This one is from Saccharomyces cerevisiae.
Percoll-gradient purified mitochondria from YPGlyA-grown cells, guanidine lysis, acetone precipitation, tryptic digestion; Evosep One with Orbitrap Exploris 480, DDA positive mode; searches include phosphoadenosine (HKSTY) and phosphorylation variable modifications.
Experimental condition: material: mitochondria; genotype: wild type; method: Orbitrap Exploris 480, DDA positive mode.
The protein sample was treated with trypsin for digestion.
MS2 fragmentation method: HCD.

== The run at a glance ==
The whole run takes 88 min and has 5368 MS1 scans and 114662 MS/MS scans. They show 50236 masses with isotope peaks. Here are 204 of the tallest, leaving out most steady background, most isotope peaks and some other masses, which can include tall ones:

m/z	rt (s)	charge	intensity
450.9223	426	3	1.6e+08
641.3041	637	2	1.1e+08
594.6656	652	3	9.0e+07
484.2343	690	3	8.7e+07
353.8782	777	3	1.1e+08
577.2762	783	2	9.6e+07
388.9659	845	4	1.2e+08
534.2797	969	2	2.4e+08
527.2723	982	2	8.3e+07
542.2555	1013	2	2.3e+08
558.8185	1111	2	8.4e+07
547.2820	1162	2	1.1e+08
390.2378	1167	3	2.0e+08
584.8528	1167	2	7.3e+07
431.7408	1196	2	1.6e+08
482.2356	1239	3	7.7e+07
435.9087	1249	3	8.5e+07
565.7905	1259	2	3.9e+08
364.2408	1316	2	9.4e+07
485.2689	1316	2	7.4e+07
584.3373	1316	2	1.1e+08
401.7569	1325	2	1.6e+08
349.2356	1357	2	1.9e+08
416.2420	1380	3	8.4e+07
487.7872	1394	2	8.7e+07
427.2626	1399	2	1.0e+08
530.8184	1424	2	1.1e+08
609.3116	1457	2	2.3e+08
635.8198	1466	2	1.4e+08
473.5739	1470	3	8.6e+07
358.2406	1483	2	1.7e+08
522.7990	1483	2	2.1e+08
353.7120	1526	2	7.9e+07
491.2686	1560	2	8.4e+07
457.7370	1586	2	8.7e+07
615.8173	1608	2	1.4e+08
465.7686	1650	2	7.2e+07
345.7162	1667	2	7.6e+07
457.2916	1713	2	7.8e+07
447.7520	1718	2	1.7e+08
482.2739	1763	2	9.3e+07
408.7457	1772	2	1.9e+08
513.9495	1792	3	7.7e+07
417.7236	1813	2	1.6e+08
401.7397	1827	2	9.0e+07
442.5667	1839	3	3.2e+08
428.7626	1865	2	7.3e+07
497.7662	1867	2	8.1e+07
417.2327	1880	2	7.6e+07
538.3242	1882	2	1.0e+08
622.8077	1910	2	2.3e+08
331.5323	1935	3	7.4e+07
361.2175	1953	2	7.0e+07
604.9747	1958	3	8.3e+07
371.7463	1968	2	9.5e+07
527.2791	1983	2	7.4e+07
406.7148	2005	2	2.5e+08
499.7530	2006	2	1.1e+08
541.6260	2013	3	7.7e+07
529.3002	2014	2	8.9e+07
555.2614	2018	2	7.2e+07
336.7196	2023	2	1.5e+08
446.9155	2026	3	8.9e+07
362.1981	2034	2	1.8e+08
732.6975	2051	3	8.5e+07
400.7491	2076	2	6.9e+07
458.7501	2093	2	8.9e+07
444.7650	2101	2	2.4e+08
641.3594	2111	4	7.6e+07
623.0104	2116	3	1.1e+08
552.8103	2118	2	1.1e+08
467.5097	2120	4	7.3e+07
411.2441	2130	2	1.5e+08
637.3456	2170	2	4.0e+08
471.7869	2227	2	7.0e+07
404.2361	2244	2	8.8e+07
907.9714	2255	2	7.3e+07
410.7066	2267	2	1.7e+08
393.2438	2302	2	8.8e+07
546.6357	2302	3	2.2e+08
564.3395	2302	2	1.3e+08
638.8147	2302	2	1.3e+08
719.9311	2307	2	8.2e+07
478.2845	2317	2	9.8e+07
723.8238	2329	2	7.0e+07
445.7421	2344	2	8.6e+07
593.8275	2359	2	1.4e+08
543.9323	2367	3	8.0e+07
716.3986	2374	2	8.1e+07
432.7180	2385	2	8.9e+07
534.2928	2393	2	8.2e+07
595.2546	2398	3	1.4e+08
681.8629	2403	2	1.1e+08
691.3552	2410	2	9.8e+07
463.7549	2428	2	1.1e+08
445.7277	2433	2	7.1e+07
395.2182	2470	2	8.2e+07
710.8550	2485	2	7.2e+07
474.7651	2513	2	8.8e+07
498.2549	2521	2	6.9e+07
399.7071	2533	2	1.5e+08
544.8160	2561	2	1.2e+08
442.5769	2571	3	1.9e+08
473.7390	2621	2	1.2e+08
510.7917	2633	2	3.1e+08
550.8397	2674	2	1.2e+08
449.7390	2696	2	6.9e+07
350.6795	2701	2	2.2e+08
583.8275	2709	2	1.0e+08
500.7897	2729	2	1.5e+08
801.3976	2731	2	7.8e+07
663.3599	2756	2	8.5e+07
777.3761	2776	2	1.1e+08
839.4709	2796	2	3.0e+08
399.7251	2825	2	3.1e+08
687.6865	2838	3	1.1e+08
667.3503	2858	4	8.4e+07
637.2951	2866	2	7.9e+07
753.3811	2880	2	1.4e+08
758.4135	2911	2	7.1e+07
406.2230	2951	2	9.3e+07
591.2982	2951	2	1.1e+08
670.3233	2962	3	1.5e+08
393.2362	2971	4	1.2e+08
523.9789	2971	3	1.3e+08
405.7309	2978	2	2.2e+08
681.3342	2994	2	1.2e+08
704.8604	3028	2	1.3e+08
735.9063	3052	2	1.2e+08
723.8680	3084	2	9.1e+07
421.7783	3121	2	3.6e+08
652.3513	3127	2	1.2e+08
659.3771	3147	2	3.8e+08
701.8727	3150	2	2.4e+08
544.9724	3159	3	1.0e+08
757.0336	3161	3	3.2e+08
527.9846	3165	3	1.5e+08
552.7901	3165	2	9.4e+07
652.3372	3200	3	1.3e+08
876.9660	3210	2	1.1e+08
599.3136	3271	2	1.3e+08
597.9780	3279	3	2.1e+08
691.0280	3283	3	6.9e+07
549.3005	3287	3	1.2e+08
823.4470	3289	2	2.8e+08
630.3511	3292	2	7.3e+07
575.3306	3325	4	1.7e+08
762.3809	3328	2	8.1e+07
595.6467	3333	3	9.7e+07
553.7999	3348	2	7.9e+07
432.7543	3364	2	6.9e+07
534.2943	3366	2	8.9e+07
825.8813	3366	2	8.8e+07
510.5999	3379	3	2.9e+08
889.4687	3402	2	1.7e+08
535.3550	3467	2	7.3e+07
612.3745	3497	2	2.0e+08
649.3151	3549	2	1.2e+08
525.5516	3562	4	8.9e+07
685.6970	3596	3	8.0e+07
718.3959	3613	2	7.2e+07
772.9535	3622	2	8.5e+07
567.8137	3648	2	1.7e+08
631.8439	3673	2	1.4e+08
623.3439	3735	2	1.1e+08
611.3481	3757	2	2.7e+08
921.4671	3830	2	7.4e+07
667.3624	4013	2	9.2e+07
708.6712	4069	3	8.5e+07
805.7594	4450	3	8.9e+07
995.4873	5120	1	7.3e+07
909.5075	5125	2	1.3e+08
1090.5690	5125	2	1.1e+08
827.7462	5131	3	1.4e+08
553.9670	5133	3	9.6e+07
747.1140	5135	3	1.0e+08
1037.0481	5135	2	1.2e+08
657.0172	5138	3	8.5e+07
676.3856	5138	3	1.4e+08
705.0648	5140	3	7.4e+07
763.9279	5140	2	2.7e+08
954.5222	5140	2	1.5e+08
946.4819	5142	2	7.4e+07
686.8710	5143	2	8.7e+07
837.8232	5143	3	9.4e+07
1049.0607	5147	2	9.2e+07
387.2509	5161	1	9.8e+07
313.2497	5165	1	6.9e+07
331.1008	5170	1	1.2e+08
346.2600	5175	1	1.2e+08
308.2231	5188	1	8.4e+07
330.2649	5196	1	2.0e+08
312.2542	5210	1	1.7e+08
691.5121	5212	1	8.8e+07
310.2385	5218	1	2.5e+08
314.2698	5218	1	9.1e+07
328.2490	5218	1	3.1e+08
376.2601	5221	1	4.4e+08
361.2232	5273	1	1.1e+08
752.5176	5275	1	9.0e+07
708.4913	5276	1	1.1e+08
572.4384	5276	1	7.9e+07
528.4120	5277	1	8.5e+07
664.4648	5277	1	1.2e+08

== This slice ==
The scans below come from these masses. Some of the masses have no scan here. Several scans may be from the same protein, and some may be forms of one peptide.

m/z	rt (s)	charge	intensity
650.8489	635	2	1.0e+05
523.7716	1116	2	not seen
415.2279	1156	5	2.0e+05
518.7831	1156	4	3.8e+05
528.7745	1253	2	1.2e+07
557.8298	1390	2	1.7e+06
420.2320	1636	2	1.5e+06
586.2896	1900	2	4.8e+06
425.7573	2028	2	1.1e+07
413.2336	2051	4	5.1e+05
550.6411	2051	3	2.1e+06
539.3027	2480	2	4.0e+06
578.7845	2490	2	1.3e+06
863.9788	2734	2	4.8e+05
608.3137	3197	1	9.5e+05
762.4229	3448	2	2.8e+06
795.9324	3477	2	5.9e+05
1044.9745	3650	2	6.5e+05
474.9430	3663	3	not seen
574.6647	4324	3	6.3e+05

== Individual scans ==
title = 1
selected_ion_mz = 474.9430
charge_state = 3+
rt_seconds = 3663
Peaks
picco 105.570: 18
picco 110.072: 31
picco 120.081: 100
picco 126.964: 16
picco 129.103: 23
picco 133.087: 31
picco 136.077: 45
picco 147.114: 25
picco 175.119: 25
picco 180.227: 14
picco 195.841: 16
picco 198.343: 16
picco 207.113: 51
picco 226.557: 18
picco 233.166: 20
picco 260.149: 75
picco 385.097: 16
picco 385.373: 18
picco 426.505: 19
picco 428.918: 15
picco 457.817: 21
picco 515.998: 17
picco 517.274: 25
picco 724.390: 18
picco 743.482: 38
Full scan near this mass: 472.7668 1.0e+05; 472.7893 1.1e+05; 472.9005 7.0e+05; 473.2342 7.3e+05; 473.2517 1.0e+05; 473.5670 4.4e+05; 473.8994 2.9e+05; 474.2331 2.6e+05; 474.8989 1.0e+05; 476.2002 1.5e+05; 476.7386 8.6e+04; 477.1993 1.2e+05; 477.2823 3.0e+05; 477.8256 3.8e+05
Call: unidentified

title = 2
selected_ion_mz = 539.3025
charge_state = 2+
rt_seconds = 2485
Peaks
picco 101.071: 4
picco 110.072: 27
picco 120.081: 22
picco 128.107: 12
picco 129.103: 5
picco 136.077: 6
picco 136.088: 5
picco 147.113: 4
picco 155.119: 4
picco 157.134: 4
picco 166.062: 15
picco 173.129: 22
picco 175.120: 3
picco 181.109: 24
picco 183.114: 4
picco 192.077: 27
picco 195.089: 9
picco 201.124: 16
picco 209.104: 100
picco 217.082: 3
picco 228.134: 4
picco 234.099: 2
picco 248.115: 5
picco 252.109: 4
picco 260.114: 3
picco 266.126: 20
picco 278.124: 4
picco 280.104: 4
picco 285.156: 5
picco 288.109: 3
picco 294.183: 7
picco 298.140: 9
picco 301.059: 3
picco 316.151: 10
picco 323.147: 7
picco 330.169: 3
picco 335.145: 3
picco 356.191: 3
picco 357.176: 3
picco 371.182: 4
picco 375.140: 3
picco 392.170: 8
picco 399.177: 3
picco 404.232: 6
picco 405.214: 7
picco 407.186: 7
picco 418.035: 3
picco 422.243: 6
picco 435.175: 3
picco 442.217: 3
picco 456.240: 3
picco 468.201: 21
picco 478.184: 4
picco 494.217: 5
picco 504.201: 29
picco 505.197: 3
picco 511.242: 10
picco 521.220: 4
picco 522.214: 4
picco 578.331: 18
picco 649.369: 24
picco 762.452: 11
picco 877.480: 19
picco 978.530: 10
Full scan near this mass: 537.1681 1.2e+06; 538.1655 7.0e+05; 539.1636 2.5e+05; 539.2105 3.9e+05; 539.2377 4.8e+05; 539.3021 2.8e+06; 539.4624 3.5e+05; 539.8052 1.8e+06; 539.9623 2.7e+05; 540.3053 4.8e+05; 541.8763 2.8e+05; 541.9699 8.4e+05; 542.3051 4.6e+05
Call: VTDLAGVQFK - 0.99
Protein: Mitochondrial translation optimization protein 1 (MTO1, P53070)
Identified fragments:
* 101.071 = immonium Q
* 120.081 = immonium F
* 129.103 = y1-H2O
* 147.113 = y1
* 173.129 = a2
* 183.114 = b2-H2O
* 201.124 = b2
* 228.134 = internal-AGV
* 285.156 = internal-GVQ
* 294.183 = y2
* 298.140 = b3-H2O
* 316.151 = b3
* 330.169 = internal-TDL
* 356.191 = internal-AGVQ
* 357.176 = internal-DLAG
* 404.232 = y3-H2O
* 405.214 = y3-NH3
* 422.243 = y3
* 578.331 = y5
* 649.369 = y6
* 762.452 = y7
* 877.480 = y8
* 978.530 = y9

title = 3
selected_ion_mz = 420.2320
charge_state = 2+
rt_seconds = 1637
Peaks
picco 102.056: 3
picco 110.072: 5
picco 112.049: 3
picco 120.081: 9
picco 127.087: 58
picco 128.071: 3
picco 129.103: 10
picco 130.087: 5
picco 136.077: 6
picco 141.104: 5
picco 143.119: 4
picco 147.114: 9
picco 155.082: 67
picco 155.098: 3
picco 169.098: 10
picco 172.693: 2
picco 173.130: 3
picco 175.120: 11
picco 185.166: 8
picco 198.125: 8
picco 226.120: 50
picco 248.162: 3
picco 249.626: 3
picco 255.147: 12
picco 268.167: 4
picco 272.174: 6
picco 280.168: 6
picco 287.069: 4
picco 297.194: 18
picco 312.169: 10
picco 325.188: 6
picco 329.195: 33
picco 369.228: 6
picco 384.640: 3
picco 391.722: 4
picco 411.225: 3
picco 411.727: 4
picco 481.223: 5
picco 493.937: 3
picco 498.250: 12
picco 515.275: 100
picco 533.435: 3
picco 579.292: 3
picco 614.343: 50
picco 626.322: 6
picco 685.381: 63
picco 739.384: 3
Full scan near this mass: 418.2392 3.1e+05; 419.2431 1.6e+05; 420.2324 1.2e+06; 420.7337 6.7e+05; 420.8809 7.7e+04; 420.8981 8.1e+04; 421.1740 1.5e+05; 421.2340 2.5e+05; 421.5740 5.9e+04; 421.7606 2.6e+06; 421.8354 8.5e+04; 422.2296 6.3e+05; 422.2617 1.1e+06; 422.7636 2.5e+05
Call: GPAVWGPR - 0.99
Protein: Mitochondrial translation optimization protein 1 (MTO1, P53070)
Identified fragments:
* 127.087 = a2
* 141.104 = internal-PA-CO
* 155.082 = b2
* 169.098 = internal-PA
* 175.120 = y1
* 198.125 = a3
* 226.120 = b3
* 249.626 = y4-NH3²⁺
* 255.147 = y2-NH3
* 268.167 = internal-PAV
* 272.174 = y2
* 297.194 = a4
* 312.169 = y3-NH3
* 325.188 = b4
* 329.195 = y3
* 391.722 = y7²⁺
* 411.225 = p-H2O²⁺
* 498.250 = y4-NH3
* 515.275 = y4
* 614.343 = y5
* 685.381 = y6

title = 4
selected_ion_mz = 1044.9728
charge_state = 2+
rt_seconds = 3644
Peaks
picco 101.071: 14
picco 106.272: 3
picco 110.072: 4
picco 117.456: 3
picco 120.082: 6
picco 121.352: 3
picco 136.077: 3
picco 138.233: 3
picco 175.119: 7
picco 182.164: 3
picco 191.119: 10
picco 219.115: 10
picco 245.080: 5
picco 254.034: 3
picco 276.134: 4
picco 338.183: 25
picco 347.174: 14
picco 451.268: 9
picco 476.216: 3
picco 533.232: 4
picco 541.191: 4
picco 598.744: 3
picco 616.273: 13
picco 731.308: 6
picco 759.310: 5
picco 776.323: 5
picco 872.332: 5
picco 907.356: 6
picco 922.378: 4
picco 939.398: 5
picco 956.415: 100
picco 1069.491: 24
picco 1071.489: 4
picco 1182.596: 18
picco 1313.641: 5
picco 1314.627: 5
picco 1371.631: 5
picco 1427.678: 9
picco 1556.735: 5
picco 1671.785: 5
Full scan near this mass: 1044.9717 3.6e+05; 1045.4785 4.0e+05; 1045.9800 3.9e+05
Call: AFQADENMLLPQDYDYR - 0.99
Protein: Mitochondrial translation optimization protein 1 (MTO1, P53070)
Identified fragments:
* 101.071 = immonium Q
* 120.082 = immonium F
* 136.077 = immonium Y
* 175.119 = y1
* 191.119 = a2
* 219.115 = b2
* 245.080 = internal-DE
* 276.134 = internal-FQ
* 338.183 = y2
* 347.174 = b3
* 533.232 = b5
* 616.273 = y4
* 731.308 = y5
* 759.310 = b7-NH3
* 776.323 = b7
* 907.356 = b8
* 939.398 = y7-NH3
* 956.415 = y7
* 1069.491 = y8
* 1182.596 = y9
* 1313.641 = y10
* 1427.678 = y11
* 1556.735 = y12

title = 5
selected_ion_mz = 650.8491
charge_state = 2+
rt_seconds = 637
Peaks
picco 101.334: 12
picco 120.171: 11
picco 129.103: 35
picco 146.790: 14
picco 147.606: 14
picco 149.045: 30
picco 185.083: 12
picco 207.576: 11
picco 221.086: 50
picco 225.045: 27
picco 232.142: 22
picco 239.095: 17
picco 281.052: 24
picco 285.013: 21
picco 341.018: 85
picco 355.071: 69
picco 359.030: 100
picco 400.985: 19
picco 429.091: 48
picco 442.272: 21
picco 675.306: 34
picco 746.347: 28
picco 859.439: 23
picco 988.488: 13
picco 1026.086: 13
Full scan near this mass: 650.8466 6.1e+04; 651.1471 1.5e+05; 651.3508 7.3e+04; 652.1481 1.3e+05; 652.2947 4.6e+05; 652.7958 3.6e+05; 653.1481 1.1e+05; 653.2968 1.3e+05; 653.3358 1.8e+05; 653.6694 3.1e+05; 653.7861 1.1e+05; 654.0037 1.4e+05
Call: ALKEIAPSGSN[Deamidated]GR - 0.85; else another sequence or form - 0.15
Protein: Pyruvate dehydrogenase complex protein X component, mitochondrial (PDX1, P16451)
Identified fragments:
* 232.142 = y2
* 442.272 = b4
* 675.306 = y7
* 746.347 = y8
* 859.439 = y9
* 988.488 = y10

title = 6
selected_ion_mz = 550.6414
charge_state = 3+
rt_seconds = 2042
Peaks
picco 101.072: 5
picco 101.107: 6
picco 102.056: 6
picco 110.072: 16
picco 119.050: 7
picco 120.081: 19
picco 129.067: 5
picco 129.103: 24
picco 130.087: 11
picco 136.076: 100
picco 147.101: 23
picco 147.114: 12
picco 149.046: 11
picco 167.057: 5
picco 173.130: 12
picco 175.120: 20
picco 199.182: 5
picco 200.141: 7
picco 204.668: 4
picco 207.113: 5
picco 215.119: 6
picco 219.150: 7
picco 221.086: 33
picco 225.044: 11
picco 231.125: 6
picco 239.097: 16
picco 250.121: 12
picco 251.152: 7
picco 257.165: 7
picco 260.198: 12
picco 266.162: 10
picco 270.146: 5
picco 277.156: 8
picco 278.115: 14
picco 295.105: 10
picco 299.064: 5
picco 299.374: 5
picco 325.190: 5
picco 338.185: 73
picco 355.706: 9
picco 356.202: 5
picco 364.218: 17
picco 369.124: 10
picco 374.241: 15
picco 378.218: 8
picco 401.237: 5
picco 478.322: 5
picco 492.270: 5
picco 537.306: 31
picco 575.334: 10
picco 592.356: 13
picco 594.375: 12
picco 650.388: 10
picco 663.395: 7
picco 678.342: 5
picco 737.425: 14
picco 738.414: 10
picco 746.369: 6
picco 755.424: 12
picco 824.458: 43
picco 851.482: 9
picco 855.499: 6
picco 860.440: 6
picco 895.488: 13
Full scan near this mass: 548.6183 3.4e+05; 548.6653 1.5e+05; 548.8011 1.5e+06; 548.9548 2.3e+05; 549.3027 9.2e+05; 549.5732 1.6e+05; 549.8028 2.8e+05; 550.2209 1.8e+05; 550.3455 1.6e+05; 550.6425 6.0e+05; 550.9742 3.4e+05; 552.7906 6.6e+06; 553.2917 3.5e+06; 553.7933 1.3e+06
Call: KHIVNYASSLYNLK - 0.99
Protein: Small ribosomal subunit protein mS43 (MRP1, P10662)
Identified fragments:
* 101.107 = a1
* 110.072 = immonium H
* 129.103 = y1-H2O
* 130.087 = y1-NH3
* 136.076 = immonium Y
* 147.114 = y1
* 250.121 = internal-NY-CO
* 251.152 = internal-HI
* 260.198 = y2
* 266.162 = b2
* 277.156 = internal-LY
* 278.115 = internal-NY
* 374.241 = y3
* 378.218 = b6²⁺
* 478.322 = b4
* 537.306 = y4
* 575.334 = b5-NH3
* 592.356 = b5
* 650.388 = y5
* 737.425 = y6
* 755.424 = b6
* 824.458 = y7
* 895.488 = y8

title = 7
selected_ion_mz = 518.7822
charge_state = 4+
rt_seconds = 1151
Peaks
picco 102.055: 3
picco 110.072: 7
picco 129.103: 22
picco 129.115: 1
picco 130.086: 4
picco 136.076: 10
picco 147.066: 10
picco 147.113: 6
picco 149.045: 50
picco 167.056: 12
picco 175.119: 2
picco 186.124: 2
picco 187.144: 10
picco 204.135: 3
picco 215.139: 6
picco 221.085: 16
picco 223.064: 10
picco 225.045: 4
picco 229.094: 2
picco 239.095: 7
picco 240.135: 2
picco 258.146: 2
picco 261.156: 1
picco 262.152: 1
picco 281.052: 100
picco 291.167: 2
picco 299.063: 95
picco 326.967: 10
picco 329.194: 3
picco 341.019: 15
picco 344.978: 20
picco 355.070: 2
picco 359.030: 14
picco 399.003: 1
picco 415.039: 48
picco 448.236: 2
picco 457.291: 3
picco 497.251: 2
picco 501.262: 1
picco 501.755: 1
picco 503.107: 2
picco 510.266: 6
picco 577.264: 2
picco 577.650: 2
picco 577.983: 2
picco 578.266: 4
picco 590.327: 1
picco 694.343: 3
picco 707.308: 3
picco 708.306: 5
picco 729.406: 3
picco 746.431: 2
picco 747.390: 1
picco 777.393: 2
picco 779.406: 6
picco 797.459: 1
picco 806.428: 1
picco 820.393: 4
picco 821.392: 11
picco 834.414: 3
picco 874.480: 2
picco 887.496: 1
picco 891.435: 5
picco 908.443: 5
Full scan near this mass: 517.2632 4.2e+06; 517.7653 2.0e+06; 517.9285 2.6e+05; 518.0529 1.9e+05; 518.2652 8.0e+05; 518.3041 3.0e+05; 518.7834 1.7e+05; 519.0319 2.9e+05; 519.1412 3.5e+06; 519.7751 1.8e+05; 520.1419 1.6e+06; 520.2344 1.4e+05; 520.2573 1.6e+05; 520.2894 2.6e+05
Call: NNLHQSIHIQDTTIKGPR - 0.90
Protein: Mitochondrial translation optimization protein 1 (MTO1, P53070)
Identified fragments:
* 110.072 = immonium H
* 129.115 = immonium R
* 175.119 = y1
* 229.094 = b2
* 329.194 = y3
* 457.291 = y4
* 577.650 = y15³⁺
* 577.983 = y15³⁺ M+1
* 887.496 = y8

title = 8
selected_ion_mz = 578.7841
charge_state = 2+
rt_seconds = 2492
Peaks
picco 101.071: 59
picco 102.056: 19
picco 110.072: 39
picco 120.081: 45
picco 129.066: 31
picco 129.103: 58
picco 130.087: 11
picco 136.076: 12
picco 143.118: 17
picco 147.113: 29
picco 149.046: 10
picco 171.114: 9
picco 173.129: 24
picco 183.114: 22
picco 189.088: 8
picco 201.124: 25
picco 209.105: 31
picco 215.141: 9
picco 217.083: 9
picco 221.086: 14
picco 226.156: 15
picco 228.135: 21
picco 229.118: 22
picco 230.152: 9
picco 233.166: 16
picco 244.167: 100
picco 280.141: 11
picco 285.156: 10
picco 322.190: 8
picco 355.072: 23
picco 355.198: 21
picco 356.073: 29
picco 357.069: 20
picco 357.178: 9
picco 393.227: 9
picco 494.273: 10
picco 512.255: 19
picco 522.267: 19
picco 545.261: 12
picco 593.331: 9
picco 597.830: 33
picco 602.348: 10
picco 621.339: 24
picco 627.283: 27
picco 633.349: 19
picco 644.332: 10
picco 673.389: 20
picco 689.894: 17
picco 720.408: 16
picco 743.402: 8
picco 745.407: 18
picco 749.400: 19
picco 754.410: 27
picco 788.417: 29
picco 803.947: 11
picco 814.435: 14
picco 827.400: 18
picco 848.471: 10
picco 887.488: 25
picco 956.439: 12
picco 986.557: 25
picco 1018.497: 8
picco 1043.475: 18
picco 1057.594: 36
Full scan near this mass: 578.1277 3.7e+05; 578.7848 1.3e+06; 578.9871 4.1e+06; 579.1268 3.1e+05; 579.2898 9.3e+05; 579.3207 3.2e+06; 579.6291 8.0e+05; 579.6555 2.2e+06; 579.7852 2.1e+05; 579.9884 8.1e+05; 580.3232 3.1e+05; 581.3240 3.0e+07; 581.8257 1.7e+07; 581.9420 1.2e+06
Call: LSESLN[Deamidated]SFMK - 0.99
Protein: Pyruvate dehydrogenase complex protein X component, mitochondrial (PDX1, P16451)
Identified fragments:
* 102.056 = immonium E
* 120.081 = immonium F
* 129.103 = y1-H2O
* 130.087 = y1-NH3
* 147.113 = y1
* 173.129 = a2
* 183.114 = b2-H2O
* 201.124 = b2
* 512.255 = y4
* 627.283 = y5
* 827.400 = y7
* 956.439 = y8
* 1043.475 = y9

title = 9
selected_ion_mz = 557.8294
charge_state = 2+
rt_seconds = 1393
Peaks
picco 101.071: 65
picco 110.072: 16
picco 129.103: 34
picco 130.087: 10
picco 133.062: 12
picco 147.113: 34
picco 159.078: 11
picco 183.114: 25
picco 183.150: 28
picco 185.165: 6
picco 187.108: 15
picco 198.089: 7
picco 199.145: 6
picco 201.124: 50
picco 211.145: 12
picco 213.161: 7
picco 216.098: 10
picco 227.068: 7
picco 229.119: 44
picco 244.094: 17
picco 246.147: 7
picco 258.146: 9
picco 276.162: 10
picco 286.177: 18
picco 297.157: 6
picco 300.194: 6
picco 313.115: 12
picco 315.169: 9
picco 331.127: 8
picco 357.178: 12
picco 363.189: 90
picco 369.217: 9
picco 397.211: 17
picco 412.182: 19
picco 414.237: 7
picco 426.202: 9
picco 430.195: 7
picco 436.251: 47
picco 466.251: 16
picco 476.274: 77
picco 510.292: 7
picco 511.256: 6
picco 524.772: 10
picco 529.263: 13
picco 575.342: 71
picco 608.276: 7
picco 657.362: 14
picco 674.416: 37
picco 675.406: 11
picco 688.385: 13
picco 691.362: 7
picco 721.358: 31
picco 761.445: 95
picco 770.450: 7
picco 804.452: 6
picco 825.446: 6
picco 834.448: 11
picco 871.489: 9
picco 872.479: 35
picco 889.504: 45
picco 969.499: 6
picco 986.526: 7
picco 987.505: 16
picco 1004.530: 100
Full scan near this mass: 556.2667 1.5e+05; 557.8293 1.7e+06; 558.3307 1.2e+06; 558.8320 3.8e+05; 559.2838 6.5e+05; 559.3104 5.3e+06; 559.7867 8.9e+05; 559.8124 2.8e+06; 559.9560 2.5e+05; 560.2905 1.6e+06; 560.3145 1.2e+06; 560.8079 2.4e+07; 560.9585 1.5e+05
Call: no confident match

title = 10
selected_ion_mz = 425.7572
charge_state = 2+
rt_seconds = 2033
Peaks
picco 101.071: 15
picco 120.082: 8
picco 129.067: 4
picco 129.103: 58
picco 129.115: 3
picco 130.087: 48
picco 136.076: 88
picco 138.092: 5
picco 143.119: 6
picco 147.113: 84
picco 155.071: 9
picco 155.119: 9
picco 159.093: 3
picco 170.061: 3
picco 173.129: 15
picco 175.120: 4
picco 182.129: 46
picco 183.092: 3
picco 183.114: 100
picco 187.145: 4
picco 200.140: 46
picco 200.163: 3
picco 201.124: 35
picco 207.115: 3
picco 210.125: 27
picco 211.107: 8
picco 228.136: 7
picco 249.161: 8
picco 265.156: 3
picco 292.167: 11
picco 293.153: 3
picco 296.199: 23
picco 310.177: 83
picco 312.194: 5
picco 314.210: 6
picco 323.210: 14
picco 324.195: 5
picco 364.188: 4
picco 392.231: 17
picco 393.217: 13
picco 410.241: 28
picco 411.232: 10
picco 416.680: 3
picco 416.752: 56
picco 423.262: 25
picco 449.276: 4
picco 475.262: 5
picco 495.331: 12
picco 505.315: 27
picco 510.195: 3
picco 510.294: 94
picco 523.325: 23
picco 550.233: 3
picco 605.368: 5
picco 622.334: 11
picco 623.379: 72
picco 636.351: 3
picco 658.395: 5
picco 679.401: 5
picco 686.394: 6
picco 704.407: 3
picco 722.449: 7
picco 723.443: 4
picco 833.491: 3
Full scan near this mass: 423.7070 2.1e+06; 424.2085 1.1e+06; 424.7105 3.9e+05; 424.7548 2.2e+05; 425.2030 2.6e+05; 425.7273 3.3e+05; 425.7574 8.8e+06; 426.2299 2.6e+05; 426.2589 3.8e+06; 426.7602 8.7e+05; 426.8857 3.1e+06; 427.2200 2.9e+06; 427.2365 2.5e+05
Call: QVLSLYK - 0.99
Protein: Protein ISD11 (ISD11, Q6Q560)
Identified fragments:
* 101.071 = a1
* 129.103 = y1-H2O
* 130.087 = y1-NH3
* 136.076 = immonium Y
* 147.113 = y1
* 173.129 = internal-LS-CO
* 183.114 = internal-LS-H2O
* 200.140 = a2
* 201.124 = internal-LS
* 210.125 = b2-H2O
* 211.107 = b2-NH3
* 228.136 = b2
* 292.167 = y2-H2O
* 293.153 = y2-NH3
* 296.199 = internal-LSL-H2O
* 310.177 = y2
* 312.194 = y5²⁺
* 314.210 = internal-LSL
* 323.210 = b3-H2O
* 324.195 = b3-NH3
* 364.188 = internal-SLY
* 410.241 = b4-H2O
* 416.752 = p-H2O²⁺
* 423.262 = y3
* 510.294 = y4
* 523.325 = b5-H2O
* 605.368 = y5-H2O
* 623.379 = y5
* 686.394 = b6-H2O
* 704.407 = b6
* 722.449 = y6

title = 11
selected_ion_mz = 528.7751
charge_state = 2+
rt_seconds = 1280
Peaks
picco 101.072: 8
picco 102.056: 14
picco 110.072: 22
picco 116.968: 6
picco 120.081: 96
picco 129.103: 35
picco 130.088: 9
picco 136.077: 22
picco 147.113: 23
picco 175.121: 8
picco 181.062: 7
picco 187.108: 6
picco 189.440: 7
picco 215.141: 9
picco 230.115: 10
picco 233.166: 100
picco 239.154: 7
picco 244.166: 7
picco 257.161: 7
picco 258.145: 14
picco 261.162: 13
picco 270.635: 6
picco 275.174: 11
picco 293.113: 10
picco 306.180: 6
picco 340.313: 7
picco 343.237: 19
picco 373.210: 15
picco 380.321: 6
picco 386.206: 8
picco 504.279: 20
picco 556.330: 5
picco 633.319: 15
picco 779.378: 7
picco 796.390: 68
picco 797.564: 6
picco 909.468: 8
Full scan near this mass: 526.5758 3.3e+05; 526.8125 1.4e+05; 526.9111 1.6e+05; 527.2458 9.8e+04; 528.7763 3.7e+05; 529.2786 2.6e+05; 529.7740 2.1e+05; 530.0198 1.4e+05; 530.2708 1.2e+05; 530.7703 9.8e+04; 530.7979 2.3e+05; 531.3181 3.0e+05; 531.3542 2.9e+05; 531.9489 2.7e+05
Call: FIYETQQK - 0.99
Protein: Small ribosomal subunit protein mS43 (MRP1, P10662)
Identified fragments:
* 101.072 = immonium Q
* 102.056 = immonium E
* 120.081 = immonium F
* 129.103 = y1-H2O
* 130.088 = y1-NH3
* 136.077 = immonium Y
* 147.113 = y1
* 230.115 = internal-TQ
* 233.166 = a2
* 257.161 = y2-H2O
* 258.145 = y2-NH3
* 261.162 = b2
* 275.174 = y2
* 293.113 = internal-YE
* 386.206 = y3-NH3
* 504.279 = y4
* 633.319 = y5
* 796.390 = y6
* 909.468 = y7

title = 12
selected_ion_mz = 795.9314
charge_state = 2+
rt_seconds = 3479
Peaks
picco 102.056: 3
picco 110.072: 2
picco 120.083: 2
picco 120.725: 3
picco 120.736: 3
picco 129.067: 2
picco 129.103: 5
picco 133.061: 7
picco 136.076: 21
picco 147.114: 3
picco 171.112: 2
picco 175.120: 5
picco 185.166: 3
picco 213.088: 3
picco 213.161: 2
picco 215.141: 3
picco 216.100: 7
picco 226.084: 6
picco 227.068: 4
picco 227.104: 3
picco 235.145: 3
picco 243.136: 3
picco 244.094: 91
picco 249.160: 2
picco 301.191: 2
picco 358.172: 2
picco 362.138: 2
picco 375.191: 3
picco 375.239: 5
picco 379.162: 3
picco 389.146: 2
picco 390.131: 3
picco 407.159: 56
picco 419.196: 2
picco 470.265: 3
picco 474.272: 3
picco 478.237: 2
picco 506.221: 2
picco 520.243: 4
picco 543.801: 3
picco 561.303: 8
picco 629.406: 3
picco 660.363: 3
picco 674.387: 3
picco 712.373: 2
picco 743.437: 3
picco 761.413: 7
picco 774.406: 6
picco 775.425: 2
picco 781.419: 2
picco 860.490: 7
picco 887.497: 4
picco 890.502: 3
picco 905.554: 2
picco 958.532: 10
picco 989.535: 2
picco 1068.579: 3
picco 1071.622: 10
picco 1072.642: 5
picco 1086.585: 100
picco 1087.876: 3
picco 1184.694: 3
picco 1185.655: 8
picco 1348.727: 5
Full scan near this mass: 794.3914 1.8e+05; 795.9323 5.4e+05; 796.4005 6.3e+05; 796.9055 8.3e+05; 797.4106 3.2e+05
Call: NEYILALNVSVNNK - 0.99
Protein: Pyruvate dehydrogenase complex protein X component, mitochondrial (PDX1, P16451)
Identified fragments:
* 102.056 = immonium E
* 129.103 = y1-H2O
* 136.076 = immonium Y
* 147.114 = y1
* 216.100 = a2
* 226.084 = b2-H2O
* 227.068 = b2-NH3
* 244.094 = b2
* 358.172 = y3-NH3
* 375.191 = y3
* 379.162 = a3
* 389.146 = b3-H2O
* 390.131 = b3-NH3
* 407.159 = b3
* 474.272 = y4
* 520.243 = b4
* 561.303 = y5
* 660.363 = y6
* 674.387 = y12²⁺
* 774.406 = y7
* 887.497 = y8
* 958.532 = y9
* 1071.622 = y10
* 1184.694 = y11

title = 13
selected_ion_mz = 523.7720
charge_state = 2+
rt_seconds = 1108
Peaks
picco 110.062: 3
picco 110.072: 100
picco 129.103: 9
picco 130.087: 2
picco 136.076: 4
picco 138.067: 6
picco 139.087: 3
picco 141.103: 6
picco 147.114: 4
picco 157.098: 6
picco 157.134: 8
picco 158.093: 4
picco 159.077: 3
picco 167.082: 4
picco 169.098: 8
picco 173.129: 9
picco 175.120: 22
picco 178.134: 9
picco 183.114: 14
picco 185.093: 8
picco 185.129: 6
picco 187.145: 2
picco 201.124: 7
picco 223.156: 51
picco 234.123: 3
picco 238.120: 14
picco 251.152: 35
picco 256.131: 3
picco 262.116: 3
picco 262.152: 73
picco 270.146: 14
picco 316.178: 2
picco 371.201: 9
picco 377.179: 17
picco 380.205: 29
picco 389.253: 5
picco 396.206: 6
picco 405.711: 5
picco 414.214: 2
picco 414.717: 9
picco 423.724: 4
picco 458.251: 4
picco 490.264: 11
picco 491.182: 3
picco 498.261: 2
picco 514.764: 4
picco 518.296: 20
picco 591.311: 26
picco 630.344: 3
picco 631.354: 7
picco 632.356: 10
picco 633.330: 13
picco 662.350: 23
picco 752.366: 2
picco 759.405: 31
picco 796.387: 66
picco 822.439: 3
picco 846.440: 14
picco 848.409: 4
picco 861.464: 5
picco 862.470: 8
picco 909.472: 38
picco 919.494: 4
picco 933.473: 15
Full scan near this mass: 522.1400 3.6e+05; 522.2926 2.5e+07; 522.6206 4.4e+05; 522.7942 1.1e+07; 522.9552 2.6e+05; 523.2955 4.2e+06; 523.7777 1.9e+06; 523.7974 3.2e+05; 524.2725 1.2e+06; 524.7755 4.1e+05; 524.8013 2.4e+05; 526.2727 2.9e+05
Call: HLYDETIR - 0.99
Protein: Mitochondrial translation optimization protein 1 (MTO1, P53070)
Identified fragments:
* 110.072 = immonium H
* 136.076 = immonium Y
* 158.093 = y1-NH3
* 175.120 = y1
* 223.156 = a2
* 251.152 = b2
* 389.253 = y3
* 396.206 = b3-H2O
* 414.214 = b3
* 514.764 = p-H2O²⁺
* 518.296 = y4
* 796.387 = y6
* 909.472 = y7

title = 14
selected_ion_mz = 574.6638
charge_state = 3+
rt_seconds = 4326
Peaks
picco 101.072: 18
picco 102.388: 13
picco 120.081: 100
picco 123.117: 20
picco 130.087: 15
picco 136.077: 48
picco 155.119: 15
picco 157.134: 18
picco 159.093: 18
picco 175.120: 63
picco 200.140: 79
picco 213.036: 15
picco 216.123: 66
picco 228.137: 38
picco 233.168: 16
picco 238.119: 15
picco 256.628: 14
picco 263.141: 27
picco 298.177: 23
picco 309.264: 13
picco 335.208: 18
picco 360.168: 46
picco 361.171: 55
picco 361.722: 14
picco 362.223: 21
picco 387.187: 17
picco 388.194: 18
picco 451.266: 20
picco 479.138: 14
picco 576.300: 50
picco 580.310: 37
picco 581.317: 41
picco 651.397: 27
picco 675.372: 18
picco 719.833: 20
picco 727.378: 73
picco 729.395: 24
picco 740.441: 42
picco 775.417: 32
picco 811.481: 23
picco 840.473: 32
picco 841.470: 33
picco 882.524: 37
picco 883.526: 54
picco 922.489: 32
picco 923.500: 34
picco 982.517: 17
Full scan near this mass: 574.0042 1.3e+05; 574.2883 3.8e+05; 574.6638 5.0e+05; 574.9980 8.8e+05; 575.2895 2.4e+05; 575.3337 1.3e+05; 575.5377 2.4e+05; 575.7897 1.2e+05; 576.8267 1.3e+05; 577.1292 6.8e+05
Call: RIQGITAAALFELYR - 0.99
Protein: Mitochondrial translation optimization protein 1 (MTO1, P53070)
Identified fragments:
* 101.072 = immonium Q
* 120.081 = immonium F
* 136.077 = immonium Y
* 175.120 = y1
* 228.137 = b4²⁺
* 335.208 = b6²⁺
* 361.722 = b7-H2O²⁺
* 451.266 = y3
* 580.310 = y4
* 651.397 = b6-H2O
* 727.378 = y5
* 740.441 = b7
* 811.481 = b8
* 840.473 = y6
* 841.470 = y6 M+1
* 882.524 = b9
* 982.517 = y8

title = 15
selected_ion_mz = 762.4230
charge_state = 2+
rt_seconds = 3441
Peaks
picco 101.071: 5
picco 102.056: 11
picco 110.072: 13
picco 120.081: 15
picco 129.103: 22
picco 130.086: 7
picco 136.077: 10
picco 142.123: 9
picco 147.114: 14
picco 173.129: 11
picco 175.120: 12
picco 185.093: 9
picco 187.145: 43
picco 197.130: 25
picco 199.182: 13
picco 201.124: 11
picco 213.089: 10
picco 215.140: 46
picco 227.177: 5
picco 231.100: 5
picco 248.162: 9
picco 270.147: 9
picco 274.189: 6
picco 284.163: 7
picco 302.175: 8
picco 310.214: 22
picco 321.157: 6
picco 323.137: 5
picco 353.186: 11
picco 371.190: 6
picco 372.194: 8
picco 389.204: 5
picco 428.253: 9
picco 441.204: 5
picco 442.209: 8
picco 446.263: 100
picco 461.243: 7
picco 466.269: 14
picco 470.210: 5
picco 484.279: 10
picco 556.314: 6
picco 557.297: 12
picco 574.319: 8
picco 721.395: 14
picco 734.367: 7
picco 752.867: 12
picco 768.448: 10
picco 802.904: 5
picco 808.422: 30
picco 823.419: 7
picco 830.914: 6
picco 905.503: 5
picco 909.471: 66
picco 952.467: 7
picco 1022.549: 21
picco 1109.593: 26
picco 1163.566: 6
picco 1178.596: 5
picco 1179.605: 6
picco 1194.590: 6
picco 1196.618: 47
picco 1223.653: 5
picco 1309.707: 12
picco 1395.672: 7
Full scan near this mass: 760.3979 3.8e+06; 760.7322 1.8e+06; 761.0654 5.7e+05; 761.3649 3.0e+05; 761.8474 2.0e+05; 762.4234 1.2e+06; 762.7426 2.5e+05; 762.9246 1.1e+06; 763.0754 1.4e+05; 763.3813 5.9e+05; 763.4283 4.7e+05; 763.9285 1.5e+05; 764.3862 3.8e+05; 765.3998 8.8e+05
Call: LTISSLTSFQPTTK - 0.99
Protein: Mitochondrial translation optimization protein 1 (MTO1, P53070)
Identified fragments:
* 101.071 = immonium Q
* 120.081 = immonium F
* 129.103 = y1-H2O
* 130.086 = y1-NH3
* 147.114 = y1
* 173.129 = internal-IS-CO
* 187.145 = a2
* 197.130 = b2-H2O
* 201.124 = internal-IS
* 215.140 = b2
* 248.162 = y2
* 310.214 = b3-H2O
* 389.204 = internal-TISS
* 428.253 = y4-H2O
* 446.263 = y4
* 484.279 = b5-H2O
* 556.314 = y5-H2O
* 557.297 = y5-NH3
* 574.319 = y5
* 721.395 = y6
* 808.422 = y7
* 909.471 = y8
* 1022.549 = y9
* 1109.593 = y10
* 1178.596 = y11-H2O
* 1179.605 = y11-NH3
* 1196.618 = y11
* 1309.707 = y12

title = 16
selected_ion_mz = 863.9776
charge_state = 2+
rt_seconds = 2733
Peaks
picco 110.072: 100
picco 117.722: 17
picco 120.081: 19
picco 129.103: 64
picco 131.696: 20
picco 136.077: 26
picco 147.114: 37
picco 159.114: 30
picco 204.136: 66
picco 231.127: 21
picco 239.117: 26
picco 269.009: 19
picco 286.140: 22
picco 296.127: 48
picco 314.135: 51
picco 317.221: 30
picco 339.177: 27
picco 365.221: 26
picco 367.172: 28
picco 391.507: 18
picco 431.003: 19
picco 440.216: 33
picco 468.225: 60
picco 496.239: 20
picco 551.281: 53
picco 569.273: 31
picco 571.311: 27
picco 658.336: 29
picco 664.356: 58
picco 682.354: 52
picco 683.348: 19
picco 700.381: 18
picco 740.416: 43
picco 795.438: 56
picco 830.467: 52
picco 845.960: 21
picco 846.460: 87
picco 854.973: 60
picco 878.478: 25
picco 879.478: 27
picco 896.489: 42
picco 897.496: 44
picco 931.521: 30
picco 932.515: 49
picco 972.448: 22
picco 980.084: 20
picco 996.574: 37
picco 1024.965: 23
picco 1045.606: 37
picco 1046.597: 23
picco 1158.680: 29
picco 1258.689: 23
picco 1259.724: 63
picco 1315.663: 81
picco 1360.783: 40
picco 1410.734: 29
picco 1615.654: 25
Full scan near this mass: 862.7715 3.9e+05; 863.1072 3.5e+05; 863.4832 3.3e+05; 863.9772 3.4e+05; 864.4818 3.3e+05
Call: TGAHTTLITPSLTDIGK isolated at M+1 - 0.99
Protein: Mitochondrial translation optimization protein 1 (MTO1, P53070)
Identified fragments:
* 110.072 = immonium H
* 129.103 = y1-H2O
* 147.114 = y1
* 204.136 = y2
* 286.140 = internal-TPS
* 317.221 = y3
* 339.177 = a4
* 367.172 = b4
* 468.225 = b5
* 569.273 = b6
* 664.356 = b7-H2O
* 682.354 = b7
* 740.416 = y14-NH3²⁺
* 795.438 = b8
* 830.467 = y8
* 854.973 = p-NH3²⁺
* 878.478 = b9-H2O
* 879.478 = b9-H2O M+1
* 896.489 = b9
* 897.496 = b9 M+1
* 931.521 = y9

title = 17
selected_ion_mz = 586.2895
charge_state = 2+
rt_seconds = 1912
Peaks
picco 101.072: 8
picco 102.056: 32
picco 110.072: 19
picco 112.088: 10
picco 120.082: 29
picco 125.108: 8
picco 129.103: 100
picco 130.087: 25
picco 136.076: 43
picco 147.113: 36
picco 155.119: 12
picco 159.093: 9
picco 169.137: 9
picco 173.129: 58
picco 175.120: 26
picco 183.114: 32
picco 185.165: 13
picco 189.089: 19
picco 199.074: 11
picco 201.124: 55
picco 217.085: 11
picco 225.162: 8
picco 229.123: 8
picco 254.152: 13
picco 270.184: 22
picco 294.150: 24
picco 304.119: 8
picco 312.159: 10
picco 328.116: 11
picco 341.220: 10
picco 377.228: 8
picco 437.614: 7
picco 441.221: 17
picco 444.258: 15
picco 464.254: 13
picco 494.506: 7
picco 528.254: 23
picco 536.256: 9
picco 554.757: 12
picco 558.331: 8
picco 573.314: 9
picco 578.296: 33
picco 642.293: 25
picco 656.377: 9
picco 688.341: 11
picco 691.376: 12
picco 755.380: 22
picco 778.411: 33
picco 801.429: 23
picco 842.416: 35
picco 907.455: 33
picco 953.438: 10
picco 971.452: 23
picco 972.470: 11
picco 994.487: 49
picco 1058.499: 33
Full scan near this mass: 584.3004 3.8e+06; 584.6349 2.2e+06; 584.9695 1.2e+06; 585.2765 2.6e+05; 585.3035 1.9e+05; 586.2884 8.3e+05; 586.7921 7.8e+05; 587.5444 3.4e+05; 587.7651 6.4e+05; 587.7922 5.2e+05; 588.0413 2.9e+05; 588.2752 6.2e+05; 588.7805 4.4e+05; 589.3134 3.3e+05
Relative to scan 8, this peptide measures about 15.01 Da heavier. Shared peaks include scan 8's b2 and y1. Moved by the same mass: that scan's y5 to 642.293, y7 to 842.416, y8 to 971.452, y9 to 1058.499.
Call: LSESLNSFM[Oxidation]K - 0.99
Protein: Pyruvate dehydrogenase complex protein X component, mitochondrial (PDX1, P16451)
Identified fragments:
* 102.056 = immonium E
* 120.082 = immonium F
* 129.103 = y1-H2O
* 130.087 = y1-NH3
* 147.113 = y1
* 173.129 = a2
* 183.114 = b2-H2O
* 201.124 = b2
* 294.150 = y2
* 312.159 = b3-H2O
* 441.221 = y3
* 464.254 = y4-CH4SO
* 528.254 = y4
* 578.296 = y5-CH4SO
* 642.293 = y5
* 755.380 = y6
* 778.411 = y7-CH4SO
* 842.416 = y7
* 907.455 = y8-CH4SO
* 953.438 = y8-H2O
* 971.452 = y8
* 994.487 = y9-CH4SO
* 1058.499 = y9

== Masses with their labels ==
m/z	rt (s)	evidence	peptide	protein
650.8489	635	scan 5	ALKEIAPSGSN[Deamidated]GR	PDX1
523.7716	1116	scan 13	HLYDETIR	MTO1
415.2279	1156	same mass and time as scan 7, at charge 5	NNLHQSIHIQDTTIKGPR	MTO1
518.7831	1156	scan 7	NNLHQSIHIQDTTIKGPR	MTO1
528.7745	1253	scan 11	FIYETQQK	MRP1
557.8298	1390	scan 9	not assigned	-
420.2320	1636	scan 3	GPAVWGPR	MTO1
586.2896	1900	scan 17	LSESLNSFM[Oxidation]K	PDX1
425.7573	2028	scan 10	QVLSLYK	ISD11
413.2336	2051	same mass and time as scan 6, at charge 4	KHIVNYASSLYNLK	MRP1
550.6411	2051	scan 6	KHIVNYASSLYNLK	MRP1
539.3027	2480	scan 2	VTDLAGVQFK	MTO1
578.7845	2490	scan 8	LSESLN[Deamidated]SFMK	PDX1
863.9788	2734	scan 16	TGAHTTLITPSLTDIGK isolated at M+1	MTO1
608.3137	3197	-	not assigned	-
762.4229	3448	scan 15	LTISSLTSFQPTTK	MTO1
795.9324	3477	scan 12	NEYILALNVSVNNK	PDX1
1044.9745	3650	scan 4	AFQADENMLLPQDYDYR	MTO1
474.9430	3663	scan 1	not assigned	-
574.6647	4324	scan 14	RIQGITAAALFELYR	MTO1

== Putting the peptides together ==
- Scans 2, 3, 4, 7, 13, 14, 15 and 16: 8 peptides of Mitochondrial translation optimization protein 1 (MTO1, P53070). These scans cover residues 23-36, 58-74, 103-112, 119-126, 298-315, 512-519, 603-619 and 645-659 of its 669 residues.
- Scans 5, 8, 12 and 17: 3 peptides of Pyruvate dehydrogenase complex protein X component, mitochondrial (PDX1, P16451). These scans cover residues 188-200, 281-290 and 375-388 of its 410 residues.
- Scans 6 and 11: 2 peptides of Small ribosomal subunit protein mS43 (MRP1, P10662). These scans cover residues 78-91 and 251-258 of its 321 residues.